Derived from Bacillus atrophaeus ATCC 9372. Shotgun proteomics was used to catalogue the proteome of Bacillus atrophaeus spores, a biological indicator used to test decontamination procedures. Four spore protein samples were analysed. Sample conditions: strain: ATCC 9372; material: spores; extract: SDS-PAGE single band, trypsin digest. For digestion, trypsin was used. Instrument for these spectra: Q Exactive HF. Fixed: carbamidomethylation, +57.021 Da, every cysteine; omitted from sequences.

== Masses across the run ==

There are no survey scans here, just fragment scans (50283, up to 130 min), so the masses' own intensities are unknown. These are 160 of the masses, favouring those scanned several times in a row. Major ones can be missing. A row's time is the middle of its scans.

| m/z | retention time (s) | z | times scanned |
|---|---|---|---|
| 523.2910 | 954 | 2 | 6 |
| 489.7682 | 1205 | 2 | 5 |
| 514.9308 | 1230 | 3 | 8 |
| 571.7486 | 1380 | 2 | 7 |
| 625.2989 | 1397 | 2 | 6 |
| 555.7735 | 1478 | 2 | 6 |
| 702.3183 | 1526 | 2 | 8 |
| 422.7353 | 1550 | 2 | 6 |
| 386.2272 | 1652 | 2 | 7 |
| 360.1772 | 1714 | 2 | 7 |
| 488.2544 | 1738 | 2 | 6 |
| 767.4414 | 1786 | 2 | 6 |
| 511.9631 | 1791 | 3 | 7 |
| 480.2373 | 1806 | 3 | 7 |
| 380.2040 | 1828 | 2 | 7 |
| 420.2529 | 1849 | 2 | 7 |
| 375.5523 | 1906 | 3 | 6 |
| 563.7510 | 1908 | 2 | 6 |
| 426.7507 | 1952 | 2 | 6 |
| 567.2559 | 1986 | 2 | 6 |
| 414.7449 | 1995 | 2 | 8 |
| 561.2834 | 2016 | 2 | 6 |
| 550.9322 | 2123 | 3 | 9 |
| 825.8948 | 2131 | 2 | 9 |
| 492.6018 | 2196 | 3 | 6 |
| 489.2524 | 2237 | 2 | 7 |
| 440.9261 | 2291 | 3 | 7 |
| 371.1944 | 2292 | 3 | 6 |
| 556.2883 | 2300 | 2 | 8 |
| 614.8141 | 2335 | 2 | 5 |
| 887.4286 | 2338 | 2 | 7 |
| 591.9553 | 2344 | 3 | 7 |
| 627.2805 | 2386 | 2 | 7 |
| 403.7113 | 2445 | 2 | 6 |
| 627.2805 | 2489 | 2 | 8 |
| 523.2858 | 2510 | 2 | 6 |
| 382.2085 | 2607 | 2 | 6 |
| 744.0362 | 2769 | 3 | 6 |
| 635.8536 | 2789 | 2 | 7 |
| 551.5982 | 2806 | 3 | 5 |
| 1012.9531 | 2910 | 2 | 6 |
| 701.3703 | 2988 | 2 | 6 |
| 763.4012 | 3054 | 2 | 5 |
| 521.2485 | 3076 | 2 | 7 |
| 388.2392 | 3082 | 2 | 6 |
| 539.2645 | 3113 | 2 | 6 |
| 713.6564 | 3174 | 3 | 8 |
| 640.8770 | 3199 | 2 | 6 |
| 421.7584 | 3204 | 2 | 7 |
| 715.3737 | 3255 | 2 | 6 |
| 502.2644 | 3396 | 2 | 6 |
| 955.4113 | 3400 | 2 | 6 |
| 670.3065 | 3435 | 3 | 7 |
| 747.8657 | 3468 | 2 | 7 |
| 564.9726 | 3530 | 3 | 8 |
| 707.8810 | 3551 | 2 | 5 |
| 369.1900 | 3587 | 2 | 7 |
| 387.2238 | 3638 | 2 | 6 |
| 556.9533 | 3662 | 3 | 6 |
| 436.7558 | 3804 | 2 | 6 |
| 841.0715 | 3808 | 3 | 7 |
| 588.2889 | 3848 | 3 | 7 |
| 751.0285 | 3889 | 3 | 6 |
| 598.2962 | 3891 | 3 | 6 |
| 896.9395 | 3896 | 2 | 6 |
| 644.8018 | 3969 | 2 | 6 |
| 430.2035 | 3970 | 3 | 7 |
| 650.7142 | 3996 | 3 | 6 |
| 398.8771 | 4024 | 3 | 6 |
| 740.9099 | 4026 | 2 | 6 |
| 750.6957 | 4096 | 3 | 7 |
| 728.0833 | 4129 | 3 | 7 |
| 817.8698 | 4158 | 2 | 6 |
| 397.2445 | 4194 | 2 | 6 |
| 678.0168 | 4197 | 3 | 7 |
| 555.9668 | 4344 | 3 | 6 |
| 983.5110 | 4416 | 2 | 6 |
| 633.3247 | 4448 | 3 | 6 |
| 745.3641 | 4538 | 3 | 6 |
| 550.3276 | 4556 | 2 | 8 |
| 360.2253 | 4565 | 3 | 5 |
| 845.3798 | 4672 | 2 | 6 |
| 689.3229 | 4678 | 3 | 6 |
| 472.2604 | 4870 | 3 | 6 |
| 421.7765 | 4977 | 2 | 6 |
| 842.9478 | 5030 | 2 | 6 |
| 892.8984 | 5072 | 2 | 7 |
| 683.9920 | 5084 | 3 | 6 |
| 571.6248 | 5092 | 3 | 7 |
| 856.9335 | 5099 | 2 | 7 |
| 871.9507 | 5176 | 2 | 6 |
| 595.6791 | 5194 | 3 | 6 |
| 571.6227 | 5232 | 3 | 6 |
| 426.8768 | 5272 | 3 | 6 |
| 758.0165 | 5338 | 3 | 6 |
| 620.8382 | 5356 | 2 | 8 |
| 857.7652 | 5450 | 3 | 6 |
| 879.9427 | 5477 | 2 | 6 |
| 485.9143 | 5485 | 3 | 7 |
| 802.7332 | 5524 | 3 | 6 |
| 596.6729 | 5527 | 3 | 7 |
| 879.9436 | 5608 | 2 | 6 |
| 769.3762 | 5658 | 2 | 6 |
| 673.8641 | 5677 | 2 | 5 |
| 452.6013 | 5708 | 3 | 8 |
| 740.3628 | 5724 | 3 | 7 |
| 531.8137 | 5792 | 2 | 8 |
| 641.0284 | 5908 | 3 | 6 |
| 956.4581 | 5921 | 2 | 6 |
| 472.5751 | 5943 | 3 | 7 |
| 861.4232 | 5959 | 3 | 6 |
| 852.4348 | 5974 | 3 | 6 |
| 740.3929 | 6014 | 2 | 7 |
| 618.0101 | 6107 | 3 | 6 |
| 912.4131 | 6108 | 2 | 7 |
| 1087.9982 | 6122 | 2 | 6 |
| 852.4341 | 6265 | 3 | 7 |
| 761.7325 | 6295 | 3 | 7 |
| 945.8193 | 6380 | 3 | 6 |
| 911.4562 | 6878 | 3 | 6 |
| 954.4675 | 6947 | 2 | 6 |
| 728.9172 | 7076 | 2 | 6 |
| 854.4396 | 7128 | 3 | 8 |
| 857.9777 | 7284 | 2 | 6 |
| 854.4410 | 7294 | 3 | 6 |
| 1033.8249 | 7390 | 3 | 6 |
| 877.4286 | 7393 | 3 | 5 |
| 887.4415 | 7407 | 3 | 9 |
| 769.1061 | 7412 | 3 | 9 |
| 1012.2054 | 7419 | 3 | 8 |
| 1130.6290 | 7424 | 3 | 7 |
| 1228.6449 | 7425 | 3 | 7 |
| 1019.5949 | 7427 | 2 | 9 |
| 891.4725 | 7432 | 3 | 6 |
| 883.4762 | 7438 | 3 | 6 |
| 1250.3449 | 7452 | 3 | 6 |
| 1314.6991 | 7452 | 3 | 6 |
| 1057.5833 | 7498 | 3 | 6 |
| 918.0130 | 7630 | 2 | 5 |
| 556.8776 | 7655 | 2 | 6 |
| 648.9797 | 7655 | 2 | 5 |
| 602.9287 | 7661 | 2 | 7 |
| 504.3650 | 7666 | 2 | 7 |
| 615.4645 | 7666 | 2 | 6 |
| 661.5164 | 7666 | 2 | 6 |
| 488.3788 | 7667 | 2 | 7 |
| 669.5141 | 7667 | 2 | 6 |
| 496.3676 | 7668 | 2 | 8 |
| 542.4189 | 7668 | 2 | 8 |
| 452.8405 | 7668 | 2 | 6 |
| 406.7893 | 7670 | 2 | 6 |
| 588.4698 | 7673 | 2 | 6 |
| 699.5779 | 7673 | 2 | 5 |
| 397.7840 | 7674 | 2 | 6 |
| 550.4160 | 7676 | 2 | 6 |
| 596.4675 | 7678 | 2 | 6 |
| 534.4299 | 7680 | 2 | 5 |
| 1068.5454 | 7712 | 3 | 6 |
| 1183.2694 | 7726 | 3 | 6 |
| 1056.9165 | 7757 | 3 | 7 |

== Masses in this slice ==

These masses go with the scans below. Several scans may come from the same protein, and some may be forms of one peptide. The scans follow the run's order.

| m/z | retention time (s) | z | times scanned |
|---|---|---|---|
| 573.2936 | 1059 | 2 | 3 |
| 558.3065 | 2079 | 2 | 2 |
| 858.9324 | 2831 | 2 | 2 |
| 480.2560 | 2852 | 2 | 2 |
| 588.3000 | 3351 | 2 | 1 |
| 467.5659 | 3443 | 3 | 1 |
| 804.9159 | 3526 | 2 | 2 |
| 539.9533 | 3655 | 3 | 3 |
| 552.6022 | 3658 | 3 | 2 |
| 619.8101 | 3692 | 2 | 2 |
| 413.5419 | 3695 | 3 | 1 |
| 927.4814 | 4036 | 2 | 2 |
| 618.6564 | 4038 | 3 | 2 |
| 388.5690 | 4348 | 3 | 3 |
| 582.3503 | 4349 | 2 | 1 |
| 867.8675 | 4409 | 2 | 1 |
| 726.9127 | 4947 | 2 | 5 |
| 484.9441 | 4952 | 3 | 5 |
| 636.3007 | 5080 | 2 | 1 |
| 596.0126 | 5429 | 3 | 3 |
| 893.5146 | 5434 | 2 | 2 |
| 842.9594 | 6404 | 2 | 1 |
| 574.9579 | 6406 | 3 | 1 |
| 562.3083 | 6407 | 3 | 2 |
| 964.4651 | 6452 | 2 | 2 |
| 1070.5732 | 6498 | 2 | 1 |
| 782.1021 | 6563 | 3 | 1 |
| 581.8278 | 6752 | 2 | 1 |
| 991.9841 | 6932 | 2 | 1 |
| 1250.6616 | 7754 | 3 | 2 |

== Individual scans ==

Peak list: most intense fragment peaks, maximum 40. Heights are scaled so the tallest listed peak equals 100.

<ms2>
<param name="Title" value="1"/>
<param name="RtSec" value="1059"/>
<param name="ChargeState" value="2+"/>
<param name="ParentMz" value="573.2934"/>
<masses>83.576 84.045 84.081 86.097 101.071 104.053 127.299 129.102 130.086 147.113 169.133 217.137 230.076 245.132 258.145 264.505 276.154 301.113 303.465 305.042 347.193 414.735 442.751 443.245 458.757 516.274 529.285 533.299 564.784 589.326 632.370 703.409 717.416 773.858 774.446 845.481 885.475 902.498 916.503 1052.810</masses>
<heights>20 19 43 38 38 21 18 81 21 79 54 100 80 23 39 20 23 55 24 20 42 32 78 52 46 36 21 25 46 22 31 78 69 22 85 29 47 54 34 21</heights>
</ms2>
Ions assigned: 147.113 [y1 +K], 276.154 [y2 +E], 347.193 [y3 +A], 589.326 [y5 +EL], 717.416 [y6 +K], 845.481 [y7 +Q], 916.503 [y8 +A], 458.757 [y8 2+], 516.274 [y9 2+ +D], 230.076 [b2 +ND], 301.113 [b3 +A], 129.102 [y1-H2O], 130.086 [y1-NH3], 258.145 [y2-H2O], 443.245 [y4-NH3], 564.784 [p-NH3 2+], 84.045 [E-H2O immonium], 84.081 [K-NH3 immonium], 86.097 [L/I immonium], 101.071 [Q immonium]
Rank 1: NDAQKELAEK (99%)

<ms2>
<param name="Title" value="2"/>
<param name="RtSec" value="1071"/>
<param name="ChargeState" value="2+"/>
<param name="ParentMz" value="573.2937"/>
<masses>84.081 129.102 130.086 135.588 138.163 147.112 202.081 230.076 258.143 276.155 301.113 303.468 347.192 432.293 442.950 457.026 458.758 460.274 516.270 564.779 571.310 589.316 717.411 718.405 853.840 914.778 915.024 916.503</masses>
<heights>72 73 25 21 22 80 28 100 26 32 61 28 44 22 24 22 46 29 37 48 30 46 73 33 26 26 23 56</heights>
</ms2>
The same precursor as scan 1 and at about the same time. The peaks in common include scan 1's y1, y2, y3, y5, y6, y8, y8 2+ and y9 2+.
Ions assigned: 147.112 [y1 +K], 276.155 [y2 +E], 347.192 [y3 +A], 460.274 [y4 +L], 589.316 [y5 +E], 717.411 [y6 +K], 916.503 [y8 +AQ], 458.758 [y8 2+], 516.270 [y9 2+ +D], 230.076 [b2 +ND], 301.113 [b3 +A], 129.102 [y1-H2O], 130.086 [y1-NH3], 258.143 [y2-H2O], 571.310 [y5-H2O], 202.081 [a2], 564.779 [p-NH3 2+], 84.081 [K-NH3 immonium]
Rank 1: NDAQKELAEK (99%)

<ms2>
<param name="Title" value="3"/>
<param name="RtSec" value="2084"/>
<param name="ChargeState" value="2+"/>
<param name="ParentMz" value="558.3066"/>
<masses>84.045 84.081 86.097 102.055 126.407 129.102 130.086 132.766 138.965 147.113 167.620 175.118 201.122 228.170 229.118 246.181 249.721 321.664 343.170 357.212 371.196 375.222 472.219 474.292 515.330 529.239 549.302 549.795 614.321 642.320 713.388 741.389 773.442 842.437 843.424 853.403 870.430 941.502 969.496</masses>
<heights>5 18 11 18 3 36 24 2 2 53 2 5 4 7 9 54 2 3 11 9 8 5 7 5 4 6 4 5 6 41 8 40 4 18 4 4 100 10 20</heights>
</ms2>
Ions assigned: 147.113 [y1 +K], 246.181 [y2 +V], 375.222 [y3 +E], 474.292 [y4 +V], 773.442 [y7 +EGI], 343.170 [b3 +RAD], 472.219 [b4 +E], 529.239 [b5 +G], 642.320 [b6 +I], 321.664 [b6 2+], 741.389 [b7 +V], 371.196 [b7 2+], 870.430 [b8 +E], 969.496 [b9 +V], 129.102 [y1-H2O], 130.086 [y1-NH3], 228.170 [y2-H2O], 357.212 [y3-H2O], 941.502 [y9-H2O], 853.403 [b8-NH3], 614.321 [a6], 713.388 [a7], 842.437 [a8], 549.302 [p-H2O 2+], 549.795 [p-NH3 2+], 201.122 [internal-VE-CO], 229.118 [internal-VE], 84.045 [E-H2O immonium], 84.081 [K-NH3 immonium], 86.097 [L/I immonium], 102.055 [E immonium]
Rank 1: RADEGIVEVK (99%)

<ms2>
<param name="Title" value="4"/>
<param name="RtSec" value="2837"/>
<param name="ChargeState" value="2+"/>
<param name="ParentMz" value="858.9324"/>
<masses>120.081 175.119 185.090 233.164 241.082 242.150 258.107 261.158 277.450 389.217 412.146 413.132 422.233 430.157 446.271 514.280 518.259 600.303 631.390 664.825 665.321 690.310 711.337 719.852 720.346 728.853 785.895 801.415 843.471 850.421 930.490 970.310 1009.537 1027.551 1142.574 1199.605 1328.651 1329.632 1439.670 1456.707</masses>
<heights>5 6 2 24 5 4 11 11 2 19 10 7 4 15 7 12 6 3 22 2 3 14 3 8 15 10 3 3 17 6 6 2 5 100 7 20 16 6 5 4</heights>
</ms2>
Ions assigned: 175.119 [y1 +R], 446.271 [y4 +GTI], 631.390 [y6 +GK], 843.471 [y8 +PD], 422.233 [y8 2+], 930.490 [y9 +S], 1027.551 [y10 +P], 514.280 [y10 2+], 1142.574 [y11 +D], 1199.605 [y12 +G], 600.303 [y12 2+], 1328.651 [y13 +E], 664.825 [y13 2+], 1456.707 [y14 +Q], 728.853 [y14 2+], 261.158 [b2 +FI], 389.217 [b3 +Q], 518.259 [b4 +E], 690.310 [b6 +GD], 1009.537 [y10-H2O], 1439.670 [y14-NH3], 719.852 [y14-H2O 2+], 720.346 [y14-NH3 2+], 233.164 [a2], 850.421 [p-NH3 2+], 185.090 [internal-PS], 242.150 [internal-IQ], 258.107 [internal-QE], 430.157 [internal-QEGD], 120.081 [F immonium], 665.321 [y13 2+ isotope]
Rank 1: FIQEGDPSPDGKGTIR (99%)

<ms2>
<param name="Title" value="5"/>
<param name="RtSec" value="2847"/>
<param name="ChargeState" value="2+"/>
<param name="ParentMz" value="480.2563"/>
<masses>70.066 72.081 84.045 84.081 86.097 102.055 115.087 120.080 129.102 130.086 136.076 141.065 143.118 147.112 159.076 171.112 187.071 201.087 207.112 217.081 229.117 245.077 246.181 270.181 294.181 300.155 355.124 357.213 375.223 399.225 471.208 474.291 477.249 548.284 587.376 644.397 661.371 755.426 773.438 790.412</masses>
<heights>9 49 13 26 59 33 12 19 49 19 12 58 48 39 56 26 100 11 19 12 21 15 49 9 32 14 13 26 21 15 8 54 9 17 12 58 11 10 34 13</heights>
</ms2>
Relative to scan 3, this peptide measures about 156.10 Da lighter. Shared peaks include that scan's y1, y2, y3, y4 and y7. Shifted by that mass: scan 3's b3 to 187.071 (b2 here).
Ions assigned: 147.112 [y1 +K], 246.181 [y2 +V], 375.223 [y3 +E], 474.291 [y4 +V], 587.376 [y5 +I], 644.397 [y6 +G], 773.438 [y7 +E], 187.071 [b2 +AD], 129.102 [y1-H2O], 130.086 [y1-NH3], 357.213 [y3-H2O], 755.426 [y7-H2O], 355.124 [b4-H2O], 159.076 [a2], 143.118 [internal-GI-CO], 171.112 [internal-GI], 217.081 [internal-DE-CO], 229.117 [internal-VE], 245.077 [internal-DE], 270.181 [internal-GIV], 300.155 [internal-EGI], 399.225 [internal-EGIV], 72.081 [V immonium], 84.045 [E-H2O immonium], 84.081 [K-NH3 immonium], 86.097 [L/I immonium], 102.055 [E immonium]
Rank 1: ADEGIVEVK (99%)

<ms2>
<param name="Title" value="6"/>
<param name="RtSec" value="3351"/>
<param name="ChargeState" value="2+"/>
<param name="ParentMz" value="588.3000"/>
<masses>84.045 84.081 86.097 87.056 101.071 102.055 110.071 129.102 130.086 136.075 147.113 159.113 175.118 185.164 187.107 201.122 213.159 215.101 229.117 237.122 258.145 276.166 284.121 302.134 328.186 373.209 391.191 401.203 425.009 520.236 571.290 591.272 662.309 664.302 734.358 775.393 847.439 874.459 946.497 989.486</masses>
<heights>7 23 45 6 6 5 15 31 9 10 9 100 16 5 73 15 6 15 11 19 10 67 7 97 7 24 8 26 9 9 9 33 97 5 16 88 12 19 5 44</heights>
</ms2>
Ions assigned: 175.118 [y1 +R], 276.166 [y2 +T], 391.191 [y3 +D], 520.236 [y4 +E], 591.272 [y5 +A], 662.309 [y6 +A], 775.393 [y7 +I], 874.459 [y8 +V], 989.486 [y9 +D], 187.107 [b2 +SV], 302.134 [b3 +D], 401.203 [b4 +V], 284.121 [b3-H2O], 159.113 [a2], 373.209 [a4], 185.164 [internal-VI-CO], 213.159 [internal-VI], 215.101 [internal-VD], 328.186 [internal-DVI], 84.045 [E-H2O immonium], 86.097 [L/I immonium], 102.055 [E immonium]
Rank 1: SVDVIAAEDTR (99%)

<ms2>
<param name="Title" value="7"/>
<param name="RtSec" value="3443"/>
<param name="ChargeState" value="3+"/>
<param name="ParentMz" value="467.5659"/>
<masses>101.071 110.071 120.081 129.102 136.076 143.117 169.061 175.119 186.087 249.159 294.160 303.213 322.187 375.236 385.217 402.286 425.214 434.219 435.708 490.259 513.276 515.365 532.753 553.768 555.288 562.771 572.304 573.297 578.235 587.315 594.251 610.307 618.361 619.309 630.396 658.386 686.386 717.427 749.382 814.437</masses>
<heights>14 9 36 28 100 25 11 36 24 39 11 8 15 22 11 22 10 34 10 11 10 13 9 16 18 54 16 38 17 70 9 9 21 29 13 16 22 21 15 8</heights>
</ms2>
Ions assigned: no assignments
Rank 1: unknown

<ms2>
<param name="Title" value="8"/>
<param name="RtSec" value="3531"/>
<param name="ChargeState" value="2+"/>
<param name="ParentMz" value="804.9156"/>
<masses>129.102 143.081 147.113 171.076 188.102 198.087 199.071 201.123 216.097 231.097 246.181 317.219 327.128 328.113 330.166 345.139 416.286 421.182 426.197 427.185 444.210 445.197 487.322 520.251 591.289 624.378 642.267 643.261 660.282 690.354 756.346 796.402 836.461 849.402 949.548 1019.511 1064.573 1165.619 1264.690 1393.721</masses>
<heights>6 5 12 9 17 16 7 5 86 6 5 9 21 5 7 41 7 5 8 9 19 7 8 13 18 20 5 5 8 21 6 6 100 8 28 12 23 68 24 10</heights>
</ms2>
Ions assigned: 147.113 [y1 +K], 246.181 [y2 +V], 317.219 [y3 +A], 416.286 [y4 +V], 487.322 [y5 +A], 624.378 [y6 +H], 836.461 [y8 +PD], 949.548 [y9 +I], 1064.573 [y10 +D], 1165.619 [y11 +T], 1264.690 [y12 +V], 1393.721 [y13 +E], 216.097 [b2 +NT], 345.139 [b3 +E], 444.210 [b4 +V], 660.282 [b6 +TD], 129.102 [y1-H2O], 198.087 [b2-H2O], 199.071 [b2-NH3], 327.128 [b3-H2O], 328.113 [b3-NH3], 426.197 [b4-H2O], 427.185 [b4-NH3], 642.267 [b6-H2O], 643.261 [b6-NH3], 756.346 [b7-NH3], 188.102 [a2], 796.402 [p-NH3 2+], 201.123 [internal-VT], 231.097 [internal-TE], 330.166 [internal-TEV], 421.182 [internal-PDHA], 520.251 [internal-PDHAV], 591.289 [internal-PDHAVA]
Rank 1: NTEVTDIPDHAVAVK (99%)

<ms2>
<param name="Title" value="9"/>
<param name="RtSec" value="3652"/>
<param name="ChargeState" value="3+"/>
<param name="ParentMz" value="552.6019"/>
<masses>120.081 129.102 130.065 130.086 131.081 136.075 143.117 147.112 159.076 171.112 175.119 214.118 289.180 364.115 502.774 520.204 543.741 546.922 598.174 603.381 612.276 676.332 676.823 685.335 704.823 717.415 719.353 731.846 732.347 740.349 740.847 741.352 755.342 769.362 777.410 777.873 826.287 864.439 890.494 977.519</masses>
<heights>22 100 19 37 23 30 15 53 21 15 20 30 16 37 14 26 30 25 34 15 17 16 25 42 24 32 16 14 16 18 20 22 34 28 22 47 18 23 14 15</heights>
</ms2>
Ions assigned: 147.112 [y1 +K], 603.381 [y5], 717.415 [y6 +N], 685.335 [y12 2+], 777.873 [y14 2+ +GQ], 159.076 [b2 +TG], 598.174 [b6], 826.287 [b8 +EV], 755.342 [b14 2+], 129.102 [y1-H2O], 130.086 [y1-NH3], 676.332 [y12-H2O 2+], 676.823 [y12-NH3 2+], 740.349 [y13-H2O 2+], 740.847 [y13-NH3 2+], 769.362 [y14-NH3 2+], 131.081 [a2], 546.922 [p-NH3 3+], 741.352 [y13-NH3 2+ isotope]
Rank 1: TGQSADEVLNTLNKK with a calcium ion in place of two protons (+37.947 Da); the site is not settled (90%)

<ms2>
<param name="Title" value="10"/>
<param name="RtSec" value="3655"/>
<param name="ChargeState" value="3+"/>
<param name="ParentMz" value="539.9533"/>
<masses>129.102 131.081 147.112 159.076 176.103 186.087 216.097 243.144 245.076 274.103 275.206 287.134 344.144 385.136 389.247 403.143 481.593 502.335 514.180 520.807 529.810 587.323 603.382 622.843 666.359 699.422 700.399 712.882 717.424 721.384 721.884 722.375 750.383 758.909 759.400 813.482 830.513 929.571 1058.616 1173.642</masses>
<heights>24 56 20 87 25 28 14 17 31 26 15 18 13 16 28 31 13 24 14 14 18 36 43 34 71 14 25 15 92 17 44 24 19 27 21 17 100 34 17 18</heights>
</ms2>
Compared with scan 9, this peptide measures about 37.95 Da lighter. Shared peaks include that scan's b2, y1, y5 and y6. Moved by the same mass, divided by the ion's charge: that scan's y12 2+ to 666.359, y14 2+ to 758.909.
Ions assigned: 147.112 [y1 +K], 275.206 [y2 +K], 389.247 [y3 +N], 502.335 [y4 +L], 603.382 [y5 +T], 717.424 [y6 +N], 830.513 [y7 +L], 929.571 [y8 +V], 1058.616 [y9 +E], 529.810 [y9 2+], 1173.642 [y10 +D], 587.323 [y10 2+], 622.843 [y11 2+ +A], 666.359 [y12 2+ +S], 758.909 [y14 2+ +GQ], 159.076 [b2 +TG], 287.134 [b3 +Q], 129.102 [y1-H2O], 699.422 [y6-H2O], 700.399 [y6-NH3], 813.482 [y7-NH3], 520.807 [y9-H2O 2+], 721.384 [y13-H2O 2+], 721.884 [y13-NH3 2+], 750.383 [y14-NH3 2+], 131.081 [a2], 186.087 [internal-GQ], 216.097 [internal-QS], 243.144 [internal-NK], 245.076 [internal-DE], 274.103 [internal-SAD], 344.144 [internal-DEV], 403.143 [internal-SADE]
Rank 1: TGQSADEVLNTLNKK (99%)

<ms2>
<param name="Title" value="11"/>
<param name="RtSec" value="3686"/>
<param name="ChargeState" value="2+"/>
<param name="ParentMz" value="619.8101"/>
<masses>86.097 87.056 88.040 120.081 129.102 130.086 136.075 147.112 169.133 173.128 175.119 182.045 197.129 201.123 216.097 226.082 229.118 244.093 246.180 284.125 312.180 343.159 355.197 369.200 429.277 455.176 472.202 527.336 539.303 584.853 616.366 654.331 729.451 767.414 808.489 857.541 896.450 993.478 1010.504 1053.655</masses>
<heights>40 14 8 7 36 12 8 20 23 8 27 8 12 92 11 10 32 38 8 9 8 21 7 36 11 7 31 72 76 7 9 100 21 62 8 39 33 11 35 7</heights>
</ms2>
Ions assigned: 175.119 [y1 +R], 312.180 [y2 +H], 369.200 [y3 +G], 539.303 [y5 +GI], 654.331 [y6 +D], 767.414 [y7 +I], 896.450 [y8 +E], 1010.504 [y9 +N], 229.118 [b2 +DL], 343.159 [b3 +N], 472.202 [b4 +E], 993.478 [y9-NH3], 455.176 [b4-NH3], 88.040 [a1], 201.123 [a2], 216.097 [internal-NE-CO], 226.082 [internal-NE-H2O], 244.093 [internal-NE], 86.097 [L/I immonium], 87.056 [N immonium]
Rank 1: DLNEIDGIGHR (99%)
Probable co-eluting peptide: ADPVKIEQIVK (2+), giving 147.112 [y1], 246.180 [y2], 284.125 [b3], 616.366 [y5], 729.451 [y6], 857.541 [y7]

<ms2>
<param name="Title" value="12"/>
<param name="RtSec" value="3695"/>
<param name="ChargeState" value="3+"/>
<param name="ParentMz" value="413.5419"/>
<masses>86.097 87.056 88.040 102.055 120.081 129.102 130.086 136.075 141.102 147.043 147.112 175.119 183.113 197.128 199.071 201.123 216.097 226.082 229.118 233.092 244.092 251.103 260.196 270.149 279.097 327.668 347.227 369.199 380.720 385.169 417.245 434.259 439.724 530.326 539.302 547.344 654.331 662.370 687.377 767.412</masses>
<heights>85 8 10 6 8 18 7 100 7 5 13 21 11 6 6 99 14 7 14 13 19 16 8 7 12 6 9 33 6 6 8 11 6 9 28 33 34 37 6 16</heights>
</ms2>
Same neutral mass as scan 11, in a different charge state and at about the same time. The peaks in common include scan 11's b2, y1, y3, y5, y6 and y7.
Ions assigned: 175.119 [y1 +R], 369.199 [y3 +GH], 539.302 [y5 +GI], 654.331 [y6 +D], 327.668 [y6 2+], 767.412 [y7 +I], 229.118 [b2 +DL], 439.724 [y8-H2O 2+], 88.040 [a1], 201.123 [a2], 216.097 [internal-NE-CO], 226.082 [internal-NE-H2O], 244.092 [internal-NE], 86.097 [L/I immonium], 87.056 [N immonium], 102.055 [E immonium]
Rank 1: DLNEIDGIGHR (99%)

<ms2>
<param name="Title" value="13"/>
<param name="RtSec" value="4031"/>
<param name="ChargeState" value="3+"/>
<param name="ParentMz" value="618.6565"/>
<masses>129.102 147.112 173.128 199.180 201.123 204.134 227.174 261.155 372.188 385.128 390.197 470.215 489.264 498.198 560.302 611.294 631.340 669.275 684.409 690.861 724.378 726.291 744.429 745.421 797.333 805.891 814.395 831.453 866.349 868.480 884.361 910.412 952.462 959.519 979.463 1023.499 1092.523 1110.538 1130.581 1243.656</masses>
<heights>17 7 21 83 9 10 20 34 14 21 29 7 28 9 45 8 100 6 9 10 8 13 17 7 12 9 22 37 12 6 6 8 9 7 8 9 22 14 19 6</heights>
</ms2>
Ions assigned: 147.112 [y1 +K], 204.134 [y2 +G], 261.155 [y3 +G], 390.197 [y4 +E], 489.264 [y5 +V], 560.302 [y6 +A], 631.340 [y7 +A], 744.429 [y8 +I], 831.453 [y9 +S], 959.519 [y11 +GA], 1130.581 [y13 +GN], 1243.656 [y14 +L], 690.861 [y15 2+ +H], 814.395 [y17 2+ +SC], 227.174 [b2 +LI], 611.294 [b5 +SCH], 724.378 [b6 +L], 952.462 [b9 +GNG], 1023.499 [b10 +A], 1110.538 [b11 +S], 129.102 [y1-H2O], 372.188 [y4-H2O], 1092.523 [b11-H2O], 199.180 [a2], 173.128 [internal-IS-CO], 201.123 [internal-IS], 385.128 [internal-SCH]
Rank 1: LISCHLGNGASIAAVEGGK (99%)

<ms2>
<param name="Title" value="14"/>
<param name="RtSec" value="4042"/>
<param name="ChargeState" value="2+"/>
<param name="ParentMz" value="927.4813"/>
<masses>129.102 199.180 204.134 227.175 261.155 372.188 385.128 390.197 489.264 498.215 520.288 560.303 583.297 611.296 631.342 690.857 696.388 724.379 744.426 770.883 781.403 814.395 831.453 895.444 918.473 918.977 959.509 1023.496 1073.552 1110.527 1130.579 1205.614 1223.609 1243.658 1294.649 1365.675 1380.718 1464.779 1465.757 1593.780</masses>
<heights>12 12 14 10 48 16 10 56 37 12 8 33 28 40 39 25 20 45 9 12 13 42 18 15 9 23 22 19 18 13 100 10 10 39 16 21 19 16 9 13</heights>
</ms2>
The same neutral mass as scan 13, in a different charge state and at about the same time. Shared peaks include scan 13's y7, y8, y9, y11, y13, y14, y15 2+ and y17 2+.
Ions assigned: 204.134 [y2 +GK], 261.155 [y3 +G], 390.197 [y4 +E], 489.264 [y5 +V], 560.303 [y6 +A], 631.342 [y7 +A], 744.426 [y8 +I], 831.453 [y9 +S], 959.509 [y11 +GA], 1073.552 [y12 +N], 1130.579 [y13 +G], 1243.658 [y14 +L], 1380.718 [y15 +H], 690.857 [y15 2+], 770.883 [y16 2+ +C], 814.395 [y17 2+ +S], 227.175 [b2 +LI], 611.296 [b5 +SCH], 724.379 [b6 +L], 781.403 [b7 +G], 895.444 [b8 +N], 1023.496 [b10 +GA], 1110.527 [b11 +S], 1223.609 [b12 +I], 1294.649 [b13 +A], 1365.675 [b14 +A], 1464.779 [b15 +V], 1593.780 [b16 +E], 129.102 [y1-H2O], 372.188 [y4-H2O], 1205.614 [b12-H2O], 199.180 [a2], 583.297 [a5], 696.388 [a6], 918.473 [p-H2O 2+], 918.977 [p-NH3 2+], 385.128 [internal-SCH], 498.215 [internal-ISCH]
Rank 1: LISCHLGNGASIAAVEGGK (99%)

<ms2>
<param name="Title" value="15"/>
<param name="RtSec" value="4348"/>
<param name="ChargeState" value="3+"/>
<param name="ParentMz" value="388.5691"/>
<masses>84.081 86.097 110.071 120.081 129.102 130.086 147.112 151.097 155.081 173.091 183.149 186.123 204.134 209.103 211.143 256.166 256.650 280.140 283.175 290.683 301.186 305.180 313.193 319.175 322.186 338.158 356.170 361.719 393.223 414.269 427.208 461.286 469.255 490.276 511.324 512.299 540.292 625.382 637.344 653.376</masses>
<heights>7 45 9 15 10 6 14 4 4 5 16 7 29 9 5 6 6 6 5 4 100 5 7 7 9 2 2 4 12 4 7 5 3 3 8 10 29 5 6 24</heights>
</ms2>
Ions assigned: 147.112 [y1 +K], 204.134 [y2 +G], 301.186 [y3 +P], 151.097 [y3 2+], 414.269 [y4 +I], 511.324 [y5 +P], 256.166 [y5 2+], 322.186 [b3 +IAH], 393.223 [b4 +A], 540.292 [b5 +F], 653.376 [b6 +L], 129.102 [y1-H2O], 130.086 [y1-NH3], 186.123 [y2-H2O], 283.175 [y3-H2O], 512.299 [a5], 625.382 [a6], 155.081 [internal-PG], 183.149 [internal-LP-CO], 209.103 [internal-AH], 211.143 [internal-LP], 280.140 [internal-AHA], 356.170 [internal-HAF], 427.208 [internal-AHAF], 469.255 [internal-HAFL], 84.081 [K-NH3 immonium], 86.097 [L/I immonium], 110.071 [H immonium], 120.081 [F immonium]
Rank 1: IAHAFLPIPGK (99%)

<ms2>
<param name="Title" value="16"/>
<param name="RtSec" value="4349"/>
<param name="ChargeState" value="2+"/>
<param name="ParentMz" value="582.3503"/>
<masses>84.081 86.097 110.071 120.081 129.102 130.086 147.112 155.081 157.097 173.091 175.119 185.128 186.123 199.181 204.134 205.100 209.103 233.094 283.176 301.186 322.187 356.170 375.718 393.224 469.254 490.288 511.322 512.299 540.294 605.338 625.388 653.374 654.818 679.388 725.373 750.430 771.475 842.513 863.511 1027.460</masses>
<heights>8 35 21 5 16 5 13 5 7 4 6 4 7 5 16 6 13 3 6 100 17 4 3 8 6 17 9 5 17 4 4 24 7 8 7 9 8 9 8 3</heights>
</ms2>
Same neutral mass as scan 15, in a different charge state and at about the same time. Shared peaks include scan 15's b3, b4, b5, b6, y1, y2, y3 and y5.
Ions assigned: 147.112 [y1 +K], 204.134 [y2 +G], 301.186 [y3 +P], 511.322 [y5 +PI], 771.475 [y7 +FL], 842.513 [y8 +A], 490.288 [y9 2+ +H], 185.128 [b2 +IA], 322.187 [b3 +H], 393.224 [b4 +A], 540.294 [b5 +F], 653.374 [b6 +L], 750.430 [b7 +P], 375.718 [b7 2+], 863.511 [b8 +I], 129.102 [y1-H2O], 130.086 [y1-NH3], 186.123 [y2-H2O], 283.176 [y3-H2O], 512.299 [a5], 155.081 [internal-PG], 209.103 [internal-AH], 356.170 [internal-HAF], 469.254 [internal-HAFL], 84.081 [K-NH3 immonium], 86.097 [L/I immonium], 110.071 [H immonium], 120.081 [F immonium]
Rank 1: IAHAFLPIPGK (99%)

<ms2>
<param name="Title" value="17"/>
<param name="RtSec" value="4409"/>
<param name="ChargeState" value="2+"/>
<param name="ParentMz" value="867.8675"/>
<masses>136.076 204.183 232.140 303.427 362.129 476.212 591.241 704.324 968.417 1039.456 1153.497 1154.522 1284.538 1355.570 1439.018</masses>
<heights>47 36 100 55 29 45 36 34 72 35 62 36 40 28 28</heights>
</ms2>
Ions assigned: 232.140 [y2 +GR], 476.212 [y4 +EN[+0.9840]], 591.241 [y5 +D], 704.324 [y6 +L], 968.417 [y8 +TY], 1039.456 [y9 +A], 1153.497 [y10 +N], 1284.538 [y11 +M], 1355.570 [y12 +A], 362.129 [b3-H2O], 136.076 [Y immonium]
Rank 1: YSEAMNATYLDEN[+0.9840]GR (98%)

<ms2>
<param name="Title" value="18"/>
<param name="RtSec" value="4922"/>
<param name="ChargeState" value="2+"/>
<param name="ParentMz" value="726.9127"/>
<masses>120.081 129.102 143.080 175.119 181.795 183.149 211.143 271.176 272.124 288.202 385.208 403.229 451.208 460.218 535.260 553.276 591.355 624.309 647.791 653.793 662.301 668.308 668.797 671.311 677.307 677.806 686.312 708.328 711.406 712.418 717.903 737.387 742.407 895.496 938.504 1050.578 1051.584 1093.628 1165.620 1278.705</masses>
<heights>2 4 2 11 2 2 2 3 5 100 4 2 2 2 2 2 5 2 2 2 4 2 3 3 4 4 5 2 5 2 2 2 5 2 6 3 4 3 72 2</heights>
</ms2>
Ions assigned: 175.119 [y1 +R], 288.202 [y2 +L], 403.229 [y3 +D], 742.407 [y6 +PLE], 591.355 [y10 2+], 143.080 [b2 +AA], 272.124 [b3 +E], 385.208 [b4 +L], 711.406 [b7 +LGR], 1050.578 [b10 +PLE], 1165.620 [b11 +D], 1278.705 [b12 +L], 271.176 [y2-NH3], 938.504 [y8-NH3], 1051.584 [y9-NH3], 717.903 [p-H2O 2+], 183.149 [internal-PL-CO], 211.143 [internal-PL]
Rank 1: AAELLGRPLEDLR (99%)

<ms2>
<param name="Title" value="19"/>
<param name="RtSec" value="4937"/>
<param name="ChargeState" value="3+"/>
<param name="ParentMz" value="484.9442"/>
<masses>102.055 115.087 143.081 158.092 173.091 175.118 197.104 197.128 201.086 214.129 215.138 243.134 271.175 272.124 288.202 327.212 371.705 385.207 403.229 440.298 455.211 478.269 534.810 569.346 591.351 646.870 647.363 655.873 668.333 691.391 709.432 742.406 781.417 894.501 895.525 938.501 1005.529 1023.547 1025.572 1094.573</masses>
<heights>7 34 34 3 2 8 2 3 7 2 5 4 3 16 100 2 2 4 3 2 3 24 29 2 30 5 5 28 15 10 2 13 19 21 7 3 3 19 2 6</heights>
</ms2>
Same neutral mass as scan 18, at another charge and at about the same time. Recurring here: scan 18's b2, b3, b4, y1, y2, y3, y6 and y10 2+.
Ions assigned: 175.118 [y1 +R], 288.202 [y2 +L], 403.229 [y3 +D], 742.406 [y6 +PLE], 371.705 [y6 2+], 478.269 [y8 2+ +GR], 534.810 [y9 2+ +L], 591.351 [y10 2+ +L], 655.873 [y11 2+ +E], 691.391 [y12 2+ +A], 143.081 [b2 +AA], 272.124 [b3 +E], 385.207 [b4 +L], 158.092 [y1-NH3], 271.175 [y2-NH3], 938.501 [y8-NH3], 646.870 [y11-H2O 2+], 647.363 [y11-NH3 2+], 115.087 [a2], 173.091 [internal-AE-CO], 201.086 [internal-AE], 214.129 [internal-GR], 215.138 [internal-EL-CO], 243.134 [internal-EL], 327.212 [internal-LGR], 440.298 [internal-LLGR], 455.211 [internal-PLED], 102.055 [E immonium]
Rank 1: AAELLGRPLEDLR (99%)

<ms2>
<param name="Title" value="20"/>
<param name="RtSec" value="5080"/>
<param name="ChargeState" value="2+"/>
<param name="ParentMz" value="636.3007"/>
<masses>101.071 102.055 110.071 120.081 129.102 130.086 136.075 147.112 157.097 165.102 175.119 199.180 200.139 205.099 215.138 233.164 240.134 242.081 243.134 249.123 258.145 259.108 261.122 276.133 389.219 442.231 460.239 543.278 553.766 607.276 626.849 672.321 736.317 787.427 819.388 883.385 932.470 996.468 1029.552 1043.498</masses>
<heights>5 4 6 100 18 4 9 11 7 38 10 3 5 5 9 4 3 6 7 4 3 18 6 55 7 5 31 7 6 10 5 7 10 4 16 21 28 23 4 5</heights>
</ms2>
Ions assigned: 147.112 [y1 +K], 460.239 [y4 +PSE], 607.276 [y5 +M[+15.9949]], 736.317 [y6 +E], 883.385 [y7 +F], 276.133 [b2 +FQ], 389.219 [b3 +L], 129.102 [y1-H2O], 130.086 [y1-NH3], 258.145 [y2-H2O], 442.231 [y4-H2O], 543.278 [y5-CH4SO], 672.321 [y6-CH4SO], 819.388 [y7-CH4SO], 932.470 [y8-CH4SO], 553.766 [y9-H2O 2+], 259.108 [b2-NH3], 101.071 [Q immonium], 102.055 [E immonium], 120.081 [F immonium]
Rank 1: FQLFEM[+15.9949]PSEK (99%)

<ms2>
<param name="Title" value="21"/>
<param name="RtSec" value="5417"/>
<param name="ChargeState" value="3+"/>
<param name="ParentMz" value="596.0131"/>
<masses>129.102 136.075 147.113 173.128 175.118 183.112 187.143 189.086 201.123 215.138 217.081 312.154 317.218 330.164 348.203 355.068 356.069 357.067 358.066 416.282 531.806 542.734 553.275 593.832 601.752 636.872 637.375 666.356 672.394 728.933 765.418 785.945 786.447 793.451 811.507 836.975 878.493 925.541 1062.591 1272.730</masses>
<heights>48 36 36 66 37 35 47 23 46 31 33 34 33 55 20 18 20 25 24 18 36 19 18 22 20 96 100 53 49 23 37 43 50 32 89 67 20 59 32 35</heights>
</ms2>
Ions assigned: 147.113 [y1 +K], 317.218 [y3 +GI], 416.282 [y4 +V], 811.507 [y8], 925.541 [y9 +N], 1062.591 [y10 +H], 531.806 [y10 2+], 1272.730 [y12 +PL], 636.872 [y12 2+], 672.394 [y13 2+ +A], 728.933 [y14 2+ +L], 793.451 [y15 2+ +E], 836.975 [y16 2+ +S], 201.123 [b2 +IS], 330.164 [b3 +E], 129.102 [y1-H2O], 183.112 [b2-H2O], 312.154 [b3-H2O], 173.128 [a2], 189.086 [internal-SE-CO], 217.081 [internal-SE], 348.203 [internal-PLH], 637.375 [y12 2+ isotope]
Rank 1: ISELAPLHNPANIVGIK (99%)

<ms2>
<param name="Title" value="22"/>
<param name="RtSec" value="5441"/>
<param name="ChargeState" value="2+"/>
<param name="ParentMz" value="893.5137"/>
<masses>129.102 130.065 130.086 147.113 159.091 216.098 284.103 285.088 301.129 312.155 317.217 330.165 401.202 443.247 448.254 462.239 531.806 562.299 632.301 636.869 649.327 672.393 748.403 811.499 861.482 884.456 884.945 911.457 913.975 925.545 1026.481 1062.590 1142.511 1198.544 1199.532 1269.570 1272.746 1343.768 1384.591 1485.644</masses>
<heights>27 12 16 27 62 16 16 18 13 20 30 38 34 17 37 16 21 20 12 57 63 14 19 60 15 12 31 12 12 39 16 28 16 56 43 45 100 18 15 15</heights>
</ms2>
The same neutral mass as scan 21, in a different charge state and at about the same time. Shared peaks include that scan's y3, y8, y9, y10, y10 2+, y12, y12 2+ and y13 2+.
Ions assigned: 147.113 [y1 +K], 317.217 [y3 +GI], 811.499 [y8], 925.545 [y9 +N], 1062.590 [y10 +H], 531.806 [y10 2+], 1272.746 [y12 +PL], 636.869 [y12 2+], 1343.768 [y13 +A], 672.393 [y13 2+], 330.165 [b3 +ISE], 443.247 [b4 +L], 861.482 [b8], 129.102 [y1-H2O], 130.086 [y1-NH3], 312.155 [b3-H2O], 401.202 [internal-SELA]
Rank 1: ISELAPLHNPANIVGIK (99%)

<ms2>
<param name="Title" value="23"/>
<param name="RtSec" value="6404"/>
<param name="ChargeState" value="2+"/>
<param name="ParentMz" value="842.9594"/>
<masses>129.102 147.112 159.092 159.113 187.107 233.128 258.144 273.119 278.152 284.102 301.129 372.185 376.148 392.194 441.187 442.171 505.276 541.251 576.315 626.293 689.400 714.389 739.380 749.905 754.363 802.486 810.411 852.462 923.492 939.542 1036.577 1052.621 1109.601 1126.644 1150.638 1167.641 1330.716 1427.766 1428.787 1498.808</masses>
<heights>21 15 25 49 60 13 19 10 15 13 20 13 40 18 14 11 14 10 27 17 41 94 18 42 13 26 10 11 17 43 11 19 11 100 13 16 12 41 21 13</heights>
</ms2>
Ions assigned: 147.112 [y1 +K], 278.152 [y2 +M], 392.194 [y3 +N], 505.276 [y4 +L], 576.315 [y5 +A], 689.400 [y6 +L], 802.486 [y7 +I], 939.542 [y8 +H], 1052.621 [y9 +L], 1330.716 [y11 +YD], 1427.766 [y12 +P], 714.389 [y12 2+], 1498.808 [y13 +A], 749.905 [y13 2+], 187.107 [b2 +SV], 258.144 [b3 +A], 1109.601 [b10], 129.102 [y1-H2O], 159.113 [a2], 376.148 [internal-PYD], 626.293 [internal-PYDLH], 739.380 [internal-PYDLHI]
Rank 1: SVAPYDLHILALNMK (99%)

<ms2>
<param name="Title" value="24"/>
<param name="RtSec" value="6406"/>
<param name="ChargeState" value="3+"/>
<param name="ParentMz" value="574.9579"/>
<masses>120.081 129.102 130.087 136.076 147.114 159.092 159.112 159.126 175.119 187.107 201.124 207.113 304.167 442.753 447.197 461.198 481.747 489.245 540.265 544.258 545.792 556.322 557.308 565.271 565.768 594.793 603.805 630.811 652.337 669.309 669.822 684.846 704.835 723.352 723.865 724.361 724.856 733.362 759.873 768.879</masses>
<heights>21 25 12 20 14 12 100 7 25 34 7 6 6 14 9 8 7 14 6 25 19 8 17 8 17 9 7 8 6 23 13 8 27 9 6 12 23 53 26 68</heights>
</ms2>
Ions assigned: no assignments
Rank 1: no peptide assigned

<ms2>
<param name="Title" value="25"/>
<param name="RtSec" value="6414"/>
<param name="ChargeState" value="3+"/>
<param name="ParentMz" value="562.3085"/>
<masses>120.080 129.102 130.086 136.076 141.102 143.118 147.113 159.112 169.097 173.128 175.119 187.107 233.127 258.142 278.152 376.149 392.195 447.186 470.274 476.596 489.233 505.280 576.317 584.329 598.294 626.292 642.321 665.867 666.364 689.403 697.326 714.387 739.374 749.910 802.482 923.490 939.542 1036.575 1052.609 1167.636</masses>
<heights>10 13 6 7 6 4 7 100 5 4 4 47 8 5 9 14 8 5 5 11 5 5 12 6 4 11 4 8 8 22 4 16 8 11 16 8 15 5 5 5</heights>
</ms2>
The same neutral mass as scan 23, at another charge and at about the same time. Recurring here: scan 23's y3, y4, y5, y6, y7, y8, y12 2+ and y13 2+.
Ions assigned: 147.113 [y1 +K], 278.152 [y2 +M], 392.195 [y3 +N], 505.280 [y4 +L], 576.317 [y5 +A], 689.403 [y6 +L], 802.482 [y7 +I], 939.542 [y8 +H], 470.274 [y8 2+], 1167.636 [y10 +DL], 584.329 [y10 2+], 665.867 [y11 2+ +Y], 714.387 [y12 2+ +P], 476.596 [y12 3+], 749.910 [y13 2+ +A], 187.107 [b2 +SV], 258.142 [b3 +A], 129.102 [y1-H2O], 130.086 [y1-NH3], 169.097 [b2-H2O], 159.112 [a2], 376.149 [internal-PYD], 447.186 [internal-APYD], 489.233 [internal-PYDL], 626.292 [internal-PYDLH], 739.374 [internal-PYDLHI], 136.076 [Y immonium], 666.364 [y11 2+ isotope]
Rank 1: SVAPYDLHILALNMK (99%)

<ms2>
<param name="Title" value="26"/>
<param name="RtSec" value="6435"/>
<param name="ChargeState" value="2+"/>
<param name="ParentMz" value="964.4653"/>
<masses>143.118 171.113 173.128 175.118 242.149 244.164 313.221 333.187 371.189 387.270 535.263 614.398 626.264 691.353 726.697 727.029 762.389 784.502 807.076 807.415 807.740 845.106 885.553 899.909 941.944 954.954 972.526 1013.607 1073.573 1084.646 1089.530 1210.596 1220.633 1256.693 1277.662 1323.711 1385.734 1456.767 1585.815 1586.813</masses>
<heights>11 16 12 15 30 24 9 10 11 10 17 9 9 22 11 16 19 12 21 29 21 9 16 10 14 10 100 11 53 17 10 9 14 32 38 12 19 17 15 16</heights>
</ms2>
Ions assigned: 175.118 [y1 +R], 333.187 [y3 +GT], 535.263 [y5 +AM], 691.353 [y7 +GV], 762.389 [y8 +A], 972.526 [y10 +PL], 1073.573 [y11 +T], 1220.633 [y12 +F], 1277.662 [y13 +G], 173.128 [a2]
Rank 1: SIDTSM[+15.9949]GFTPLAGVAMGTR (99%)
Probable co-eluting peptide: VAAVEAEGDAQTGINIVLR (2+), giving 171.113 [b2], 242.149 [b3], 387.270 [y3], 614.398 [y5], 784.502 [y7], 885.553 [y8], 1013.607 [y9], 1084.646 [y10], 1256.693 [y12], 1385.734 [y13], 1456.767 [y14], 1585.815 [y15]

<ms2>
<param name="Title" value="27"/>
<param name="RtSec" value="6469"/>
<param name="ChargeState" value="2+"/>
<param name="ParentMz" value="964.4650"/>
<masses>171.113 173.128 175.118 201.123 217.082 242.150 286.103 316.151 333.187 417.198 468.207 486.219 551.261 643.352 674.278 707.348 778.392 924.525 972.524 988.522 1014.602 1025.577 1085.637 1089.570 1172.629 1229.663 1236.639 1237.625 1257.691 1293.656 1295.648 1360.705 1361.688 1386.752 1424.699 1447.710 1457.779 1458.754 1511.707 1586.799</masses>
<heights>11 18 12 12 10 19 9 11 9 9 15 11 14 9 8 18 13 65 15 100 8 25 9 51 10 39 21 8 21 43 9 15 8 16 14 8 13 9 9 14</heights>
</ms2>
Ions assigned: 175.118 [y1 +R], 333.187 [y3 +GT], 551.261 [y5 +AM[+15.9949]], 707.348 [y7 +GV], 778.392 [y8 +A], 988.522 [y10 +PL], 1089.570 [y11 +T], 1236.639 [y12 +F], 1293.656 [y13 +G], 1424.699 [y14 +M], 201.123 [b2 +SI], 316.151 [b3 +D], 417.198 [b4 +T], 643.352 [y7-CH4SO], 924.525 [y10-CH4SO], 1025.577 [y11-CH4SO], 1229.663 [y13-CH4SO], 1360.705 [y14-CH4SO], 486.219 [b5-H2O], 674.278 [b7-H2O], 173.128 [a2], 171.113 [internal-VA], 217.082 [internal-DT], 242.150 [internal-LAG]
Rank 1: SIDTSMGFTPLAGVAM[+15.9949]GTR (99%)

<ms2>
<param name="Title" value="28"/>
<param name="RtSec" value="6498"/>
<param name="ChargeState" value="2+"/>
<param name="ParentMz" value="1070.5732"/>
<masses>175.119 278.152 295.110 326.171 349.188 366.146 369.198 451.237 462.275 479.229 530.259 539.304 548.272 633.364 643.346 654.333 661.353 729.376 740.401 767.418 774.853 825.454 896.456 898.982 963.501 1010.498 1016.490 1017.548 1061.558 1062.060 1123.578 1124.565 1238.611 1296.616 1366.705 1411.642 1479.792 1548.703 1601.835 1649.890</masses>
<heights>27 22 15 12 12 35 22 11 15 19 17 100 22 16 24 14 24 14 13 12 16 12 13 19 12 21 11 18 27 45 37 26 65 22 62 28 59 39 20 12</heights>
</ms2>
Compared with scan 11, the neutral mass is about 901.53 Da heavier. Shared peaks include that scan's y1, y3, y5, y6, y7, y8 and y9.
Ions assigned: 175.119 [y1 +R], 369.198 [y3 +GH], 539.304 [y5 +GI], 654.333 [y6 +D], 767.418 [y7 +I], 896.456 [y8 +E], 1010.498 [y9 +N], 1123.578 [y10 +L], 1238.611 [y11 +D], 1366.705 [y12 +K], 1479.792 [y13 +I], 740.401 [y13 2+], 1649.890 [y15 +GI], 825.454 [y15 2+], 898.982 [y16 2+ +F], 963.501 [y17 2+ +E], 548.272 [b5], 661.353 [b6 +I], 1017.548 [b9 +IKD], 1601.835 [b14], 326.171 [b3-H2O], 530.259 [b5-H2O], 643.346 [b6-H2O], 633.364 [a6], 1061.558 [p-H2O 2+], 1062.060 [p-NH3 2+]
Rank 1: LTEFGIIKDLNEIDGIGHR (99%)

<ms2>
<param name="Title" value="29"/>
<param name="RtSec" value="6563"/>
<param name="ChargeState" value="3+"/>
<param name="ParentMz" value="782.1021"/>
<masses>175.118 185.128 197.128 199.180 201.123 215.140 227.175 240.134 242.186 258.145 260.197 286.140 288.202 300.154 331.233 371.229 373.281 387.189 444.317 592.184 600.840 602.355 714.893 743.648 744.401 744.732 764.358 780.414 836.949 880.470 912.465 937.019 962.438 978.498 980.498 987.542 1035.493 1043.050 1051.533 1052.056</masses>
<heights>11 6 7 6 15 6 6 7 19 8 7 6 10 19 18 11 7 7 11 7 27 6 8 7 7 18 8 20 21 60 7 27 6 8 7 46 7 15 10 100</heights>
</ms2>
Ions assigned: 175.118 [y1 +R], 600.840 [y11 2+], 714.893 [y13 2+ +LD], 780.414 [y14 2+ +M], 836.949 [y15 2+ +L], 880.470 [y16 2+ +S], 937.019 [y17 2+ +L], 987.542 [y18 2+ +T], 1052.056 [y19 2+ +E], 744.401 [y20 3+ +K], 242.186 [b2 +LK], 371.229 [b3 +E], 1043.050 [y19-H2O 2+], 185.128 [internal-AL], 197.128 [internal-TL-H2O], 201.123 [internal-LS], 215.140 [internal-TL], 240.134 [internal-KE-H2O], 258.145 [internal-KE], 286.140 [internal-LGD], 300.154 [internal-LDA], 744.732 [y20 3+ isotope]
Rank 1: LKETLSLMLDALGDREIAVTR (90%)

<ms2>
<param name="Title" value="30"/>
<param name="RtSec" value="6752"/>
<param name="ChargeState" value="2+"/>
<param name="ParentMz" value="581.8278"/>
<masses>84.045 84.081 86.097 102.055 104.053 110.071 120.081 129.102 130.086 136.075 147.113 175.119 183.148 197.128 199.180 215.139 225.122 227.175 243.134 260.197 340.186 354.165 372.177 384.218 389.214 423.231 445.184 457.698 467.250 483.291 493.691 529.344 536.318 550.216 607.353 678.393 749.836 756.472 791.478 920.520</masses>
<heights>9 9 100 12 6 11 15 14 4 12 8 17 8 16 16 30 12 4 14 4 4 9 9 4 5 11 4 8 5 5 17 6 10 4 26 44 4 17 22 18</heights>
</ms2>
Ions assigned: 175.119 [y1 +R], 423.231 [y3 +FT], 536.318 [y4 +I], 607.353 [y5 +A], 678.393 [y6 +A], 791.478 [y7 +I], 920.520 [y8 +E], 243.134 [b2 +EL], 372.177 [b3 +E], 225.122 [b2-H2O], 354.165 [b3-H2O], 467.250 [b4-H2O], 102.055 [a1], 215.139 [a2], 84.045 [E-H2O immonium], 86.097 [L/I immonium], 120.081 [F immonium]
Rank 1: ELEIAAIFTR (99%)

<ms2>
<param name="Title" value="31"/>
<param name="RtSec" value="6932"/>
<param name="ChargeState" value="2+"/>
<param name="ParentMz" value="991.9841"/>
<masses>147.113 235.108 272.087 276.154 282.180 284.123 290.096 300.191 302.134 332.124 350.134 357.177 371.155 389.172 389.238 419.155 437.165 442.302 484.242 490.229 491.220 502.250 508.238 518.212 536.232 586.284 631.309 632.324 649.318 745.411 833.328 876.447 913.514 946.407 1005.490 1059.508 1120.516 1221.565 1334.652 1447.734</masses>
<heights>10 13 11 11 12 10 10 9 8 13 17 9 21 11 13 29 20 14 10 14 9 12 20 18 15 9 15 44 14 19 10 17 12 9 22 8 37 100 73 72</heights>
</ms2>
Ions assigned: 147.113 [y1 +K], 276.154 [y2 +E], 389.238 [y3 +I], 632.324 [y5 +NE], 745.411 [y6 +I], 876.447 [y7 +M], 1005.490 [y8 +E], 1120.516 [y9 +D], 1221.565 [y10 +T], 1334.652 [y11 +L], 1447.734 [y12 +L], 235.108 [b2 +FS], 350.134 [b3 +D], 437.165 [b4 +S], 536.232 [b5 +V], 649.318 [b6 +L], 332.124 [b3-H2O], 419.155 [b4-H2O], 631.309 [b6-H2O], 508.238 [a5], 272.087 [internal-SDS-H2O], 282.180 [internal-SVL-H2O], 284.123 [internal-DSV-H2O], 290.096 [internal-SDS], 300.191 [internal-SVL], 302.134 [internal-DSV], 357.177 [internal-INE]
Rank 1: FSDSVLLTDEMINEIEK (99%)

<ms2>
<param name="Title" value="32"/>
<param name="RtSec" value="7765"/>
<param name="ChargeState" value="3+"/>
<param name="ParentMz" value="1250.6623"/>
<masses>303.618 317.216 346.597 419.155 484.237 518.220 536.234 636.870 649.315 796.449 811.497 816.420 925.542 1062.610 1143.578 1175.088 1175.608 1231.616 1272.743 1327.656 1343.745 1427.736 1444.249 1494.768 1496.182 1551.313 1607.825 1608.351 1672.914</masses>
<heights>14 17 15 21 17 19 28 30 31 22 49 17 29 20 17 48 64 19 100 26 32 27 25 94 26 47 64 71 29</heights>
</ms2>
Relative to scan 21, this peptide measures about 1963.95 Da heavier. Recurring here: scan 21's y3, y8, y9, y10, y12 and y12 2+.
Ions assigned: 317.216 [y3 +GIK], 811.497 [y8], 925.542 [y9 +N], 1062.610 [y10 +H], 1272.743 [y12 +PL], 636.870 [y12 2+], 1343.745 [y13 +A], 1672.914 [y16 +SEL], 1444.249 [y26 2+], 1494.768 [y27 2+ +T], 1551.313 [y28 2+ +L], 536.234 [b5], 649.315 [b6 +L], 419.155 [b4-H2O], 518.220 [b5-H2O]
Rank 1: FSDSVLLTDEMINEIEKISELAPLHNPANIVGIK (90%)

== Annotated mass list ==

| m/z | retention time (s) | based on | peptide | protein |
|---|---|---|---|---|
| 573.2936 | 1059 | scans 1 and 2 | NDAQKELAEK | proS |
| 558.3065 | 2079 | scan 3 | RADEGIVEVK | proS |
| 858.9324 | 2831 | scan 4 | FIQEGDPSPDGKGTIR | proS |
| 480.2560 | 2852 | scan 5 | ADEGIVEVK | proS |
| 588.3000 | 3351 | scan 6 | SVDVIAAEDTR | rsmI |
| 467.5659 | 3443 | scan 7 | unknown | - |
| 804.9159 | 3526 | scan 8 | NTEVTDIPDHAVAVK | ackA |
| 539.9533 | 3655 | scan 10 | TGQSADEVLNTLNKK | ackA |
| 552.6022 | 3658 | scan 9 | TGQSADEVLNTLNKK and a calcium ion in place of two protons (+37.947 Da), position not fixed by the fragments | ackA |
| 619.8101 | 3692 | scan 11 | DLNEIDGIGHR | ackA |
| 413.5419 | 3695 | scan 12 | DLNEIDGIGHR | ackA |
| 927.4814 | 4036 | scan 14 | LISCHLGNGASIAAVEGGK | ackA |
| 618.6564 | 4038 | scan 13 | LISCHLGNGASIAAVEGGK | ackA |
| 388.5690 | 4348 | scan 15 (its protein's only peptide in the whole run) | IAHAFLPIPGK | Glycerol permease (A0ABM5LUC6) (rests on one peptide) |
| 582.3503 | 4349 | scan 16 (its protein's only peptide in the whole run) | IAHAFLPIPGK | Glycerol permease (A0ABM5LUC6) (rests on one peptide) |
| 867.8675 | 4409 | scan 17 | YSEAMNATYLDEN[+0.9840]GR | proS |
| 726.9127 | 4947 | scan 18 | AAELLGRPLEDLR | ackA |
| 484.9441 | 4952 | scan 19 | AAELLGRPLEDLR | ackA |
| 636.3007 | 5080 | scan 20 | FQLFEM[+15.9949]PSEK | ackA |
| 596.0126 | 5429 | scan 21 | ISELAPLHNPANIVGIK | ackA |
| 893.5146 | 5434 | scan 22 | ISELAPLHNPANIVGIK | ackA |
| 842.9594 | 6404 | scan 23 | SVAPYDLHILALNMK | proS |
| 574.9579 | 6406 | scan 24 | unknown | - |
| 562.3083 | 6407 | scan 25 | SVAPYDLHILALNMK | proS |
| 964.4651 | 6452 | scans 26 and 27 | SIDTSMGFTPLAGVAM[+15.9949]GTR | ackA |
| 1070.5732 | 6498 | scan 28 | LTEFGIIKDLNEIDGIGHR | ackA |
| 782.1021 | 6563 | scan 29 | LKETLSLMLDALGDREIAVTR | rsmI |
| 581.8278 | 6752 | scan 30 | ELEIAAIFTR | serine-type D-Ala-D-Ala carboxypeptidase (A0ABM5LVW7) |
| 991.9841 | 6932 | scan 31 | FSDSVLLTDEMINEIEK | ackA |
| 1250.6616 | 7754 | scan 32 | FSDSVLLTDEMINEIEKISELAPLHNPANIVGIK | ackA |

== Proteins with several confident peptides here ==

- Scans 1, 2, 3, 4, 5, 17, 23 and 25: 6 peptides of Proline--tRNA ligase (proS, A0ABN3Z888). These scans cover residues 386-401, 418-432, 467-491 and 533-542 of its 564 residues.
- Scans 6 and 29: 2 peptides of Ribosomal RNA small subunit methyltransferase I (rsmI, A0ABM5M381). These scans cover residues 35-45 and 173-193 of its 287 residues.
- Scans 8, 9, 10, 11, 12, 13, 14, 18, 19, 20, 21, 22, 26, 27, 28, 31 and 32: 11 peptides of Acetate kinase (ackA, A0ABN3ZCA5). These scans cover residues 16-25, 51-65, 71-89, 97-130, 189-239 and 255-269 of its 395 residues.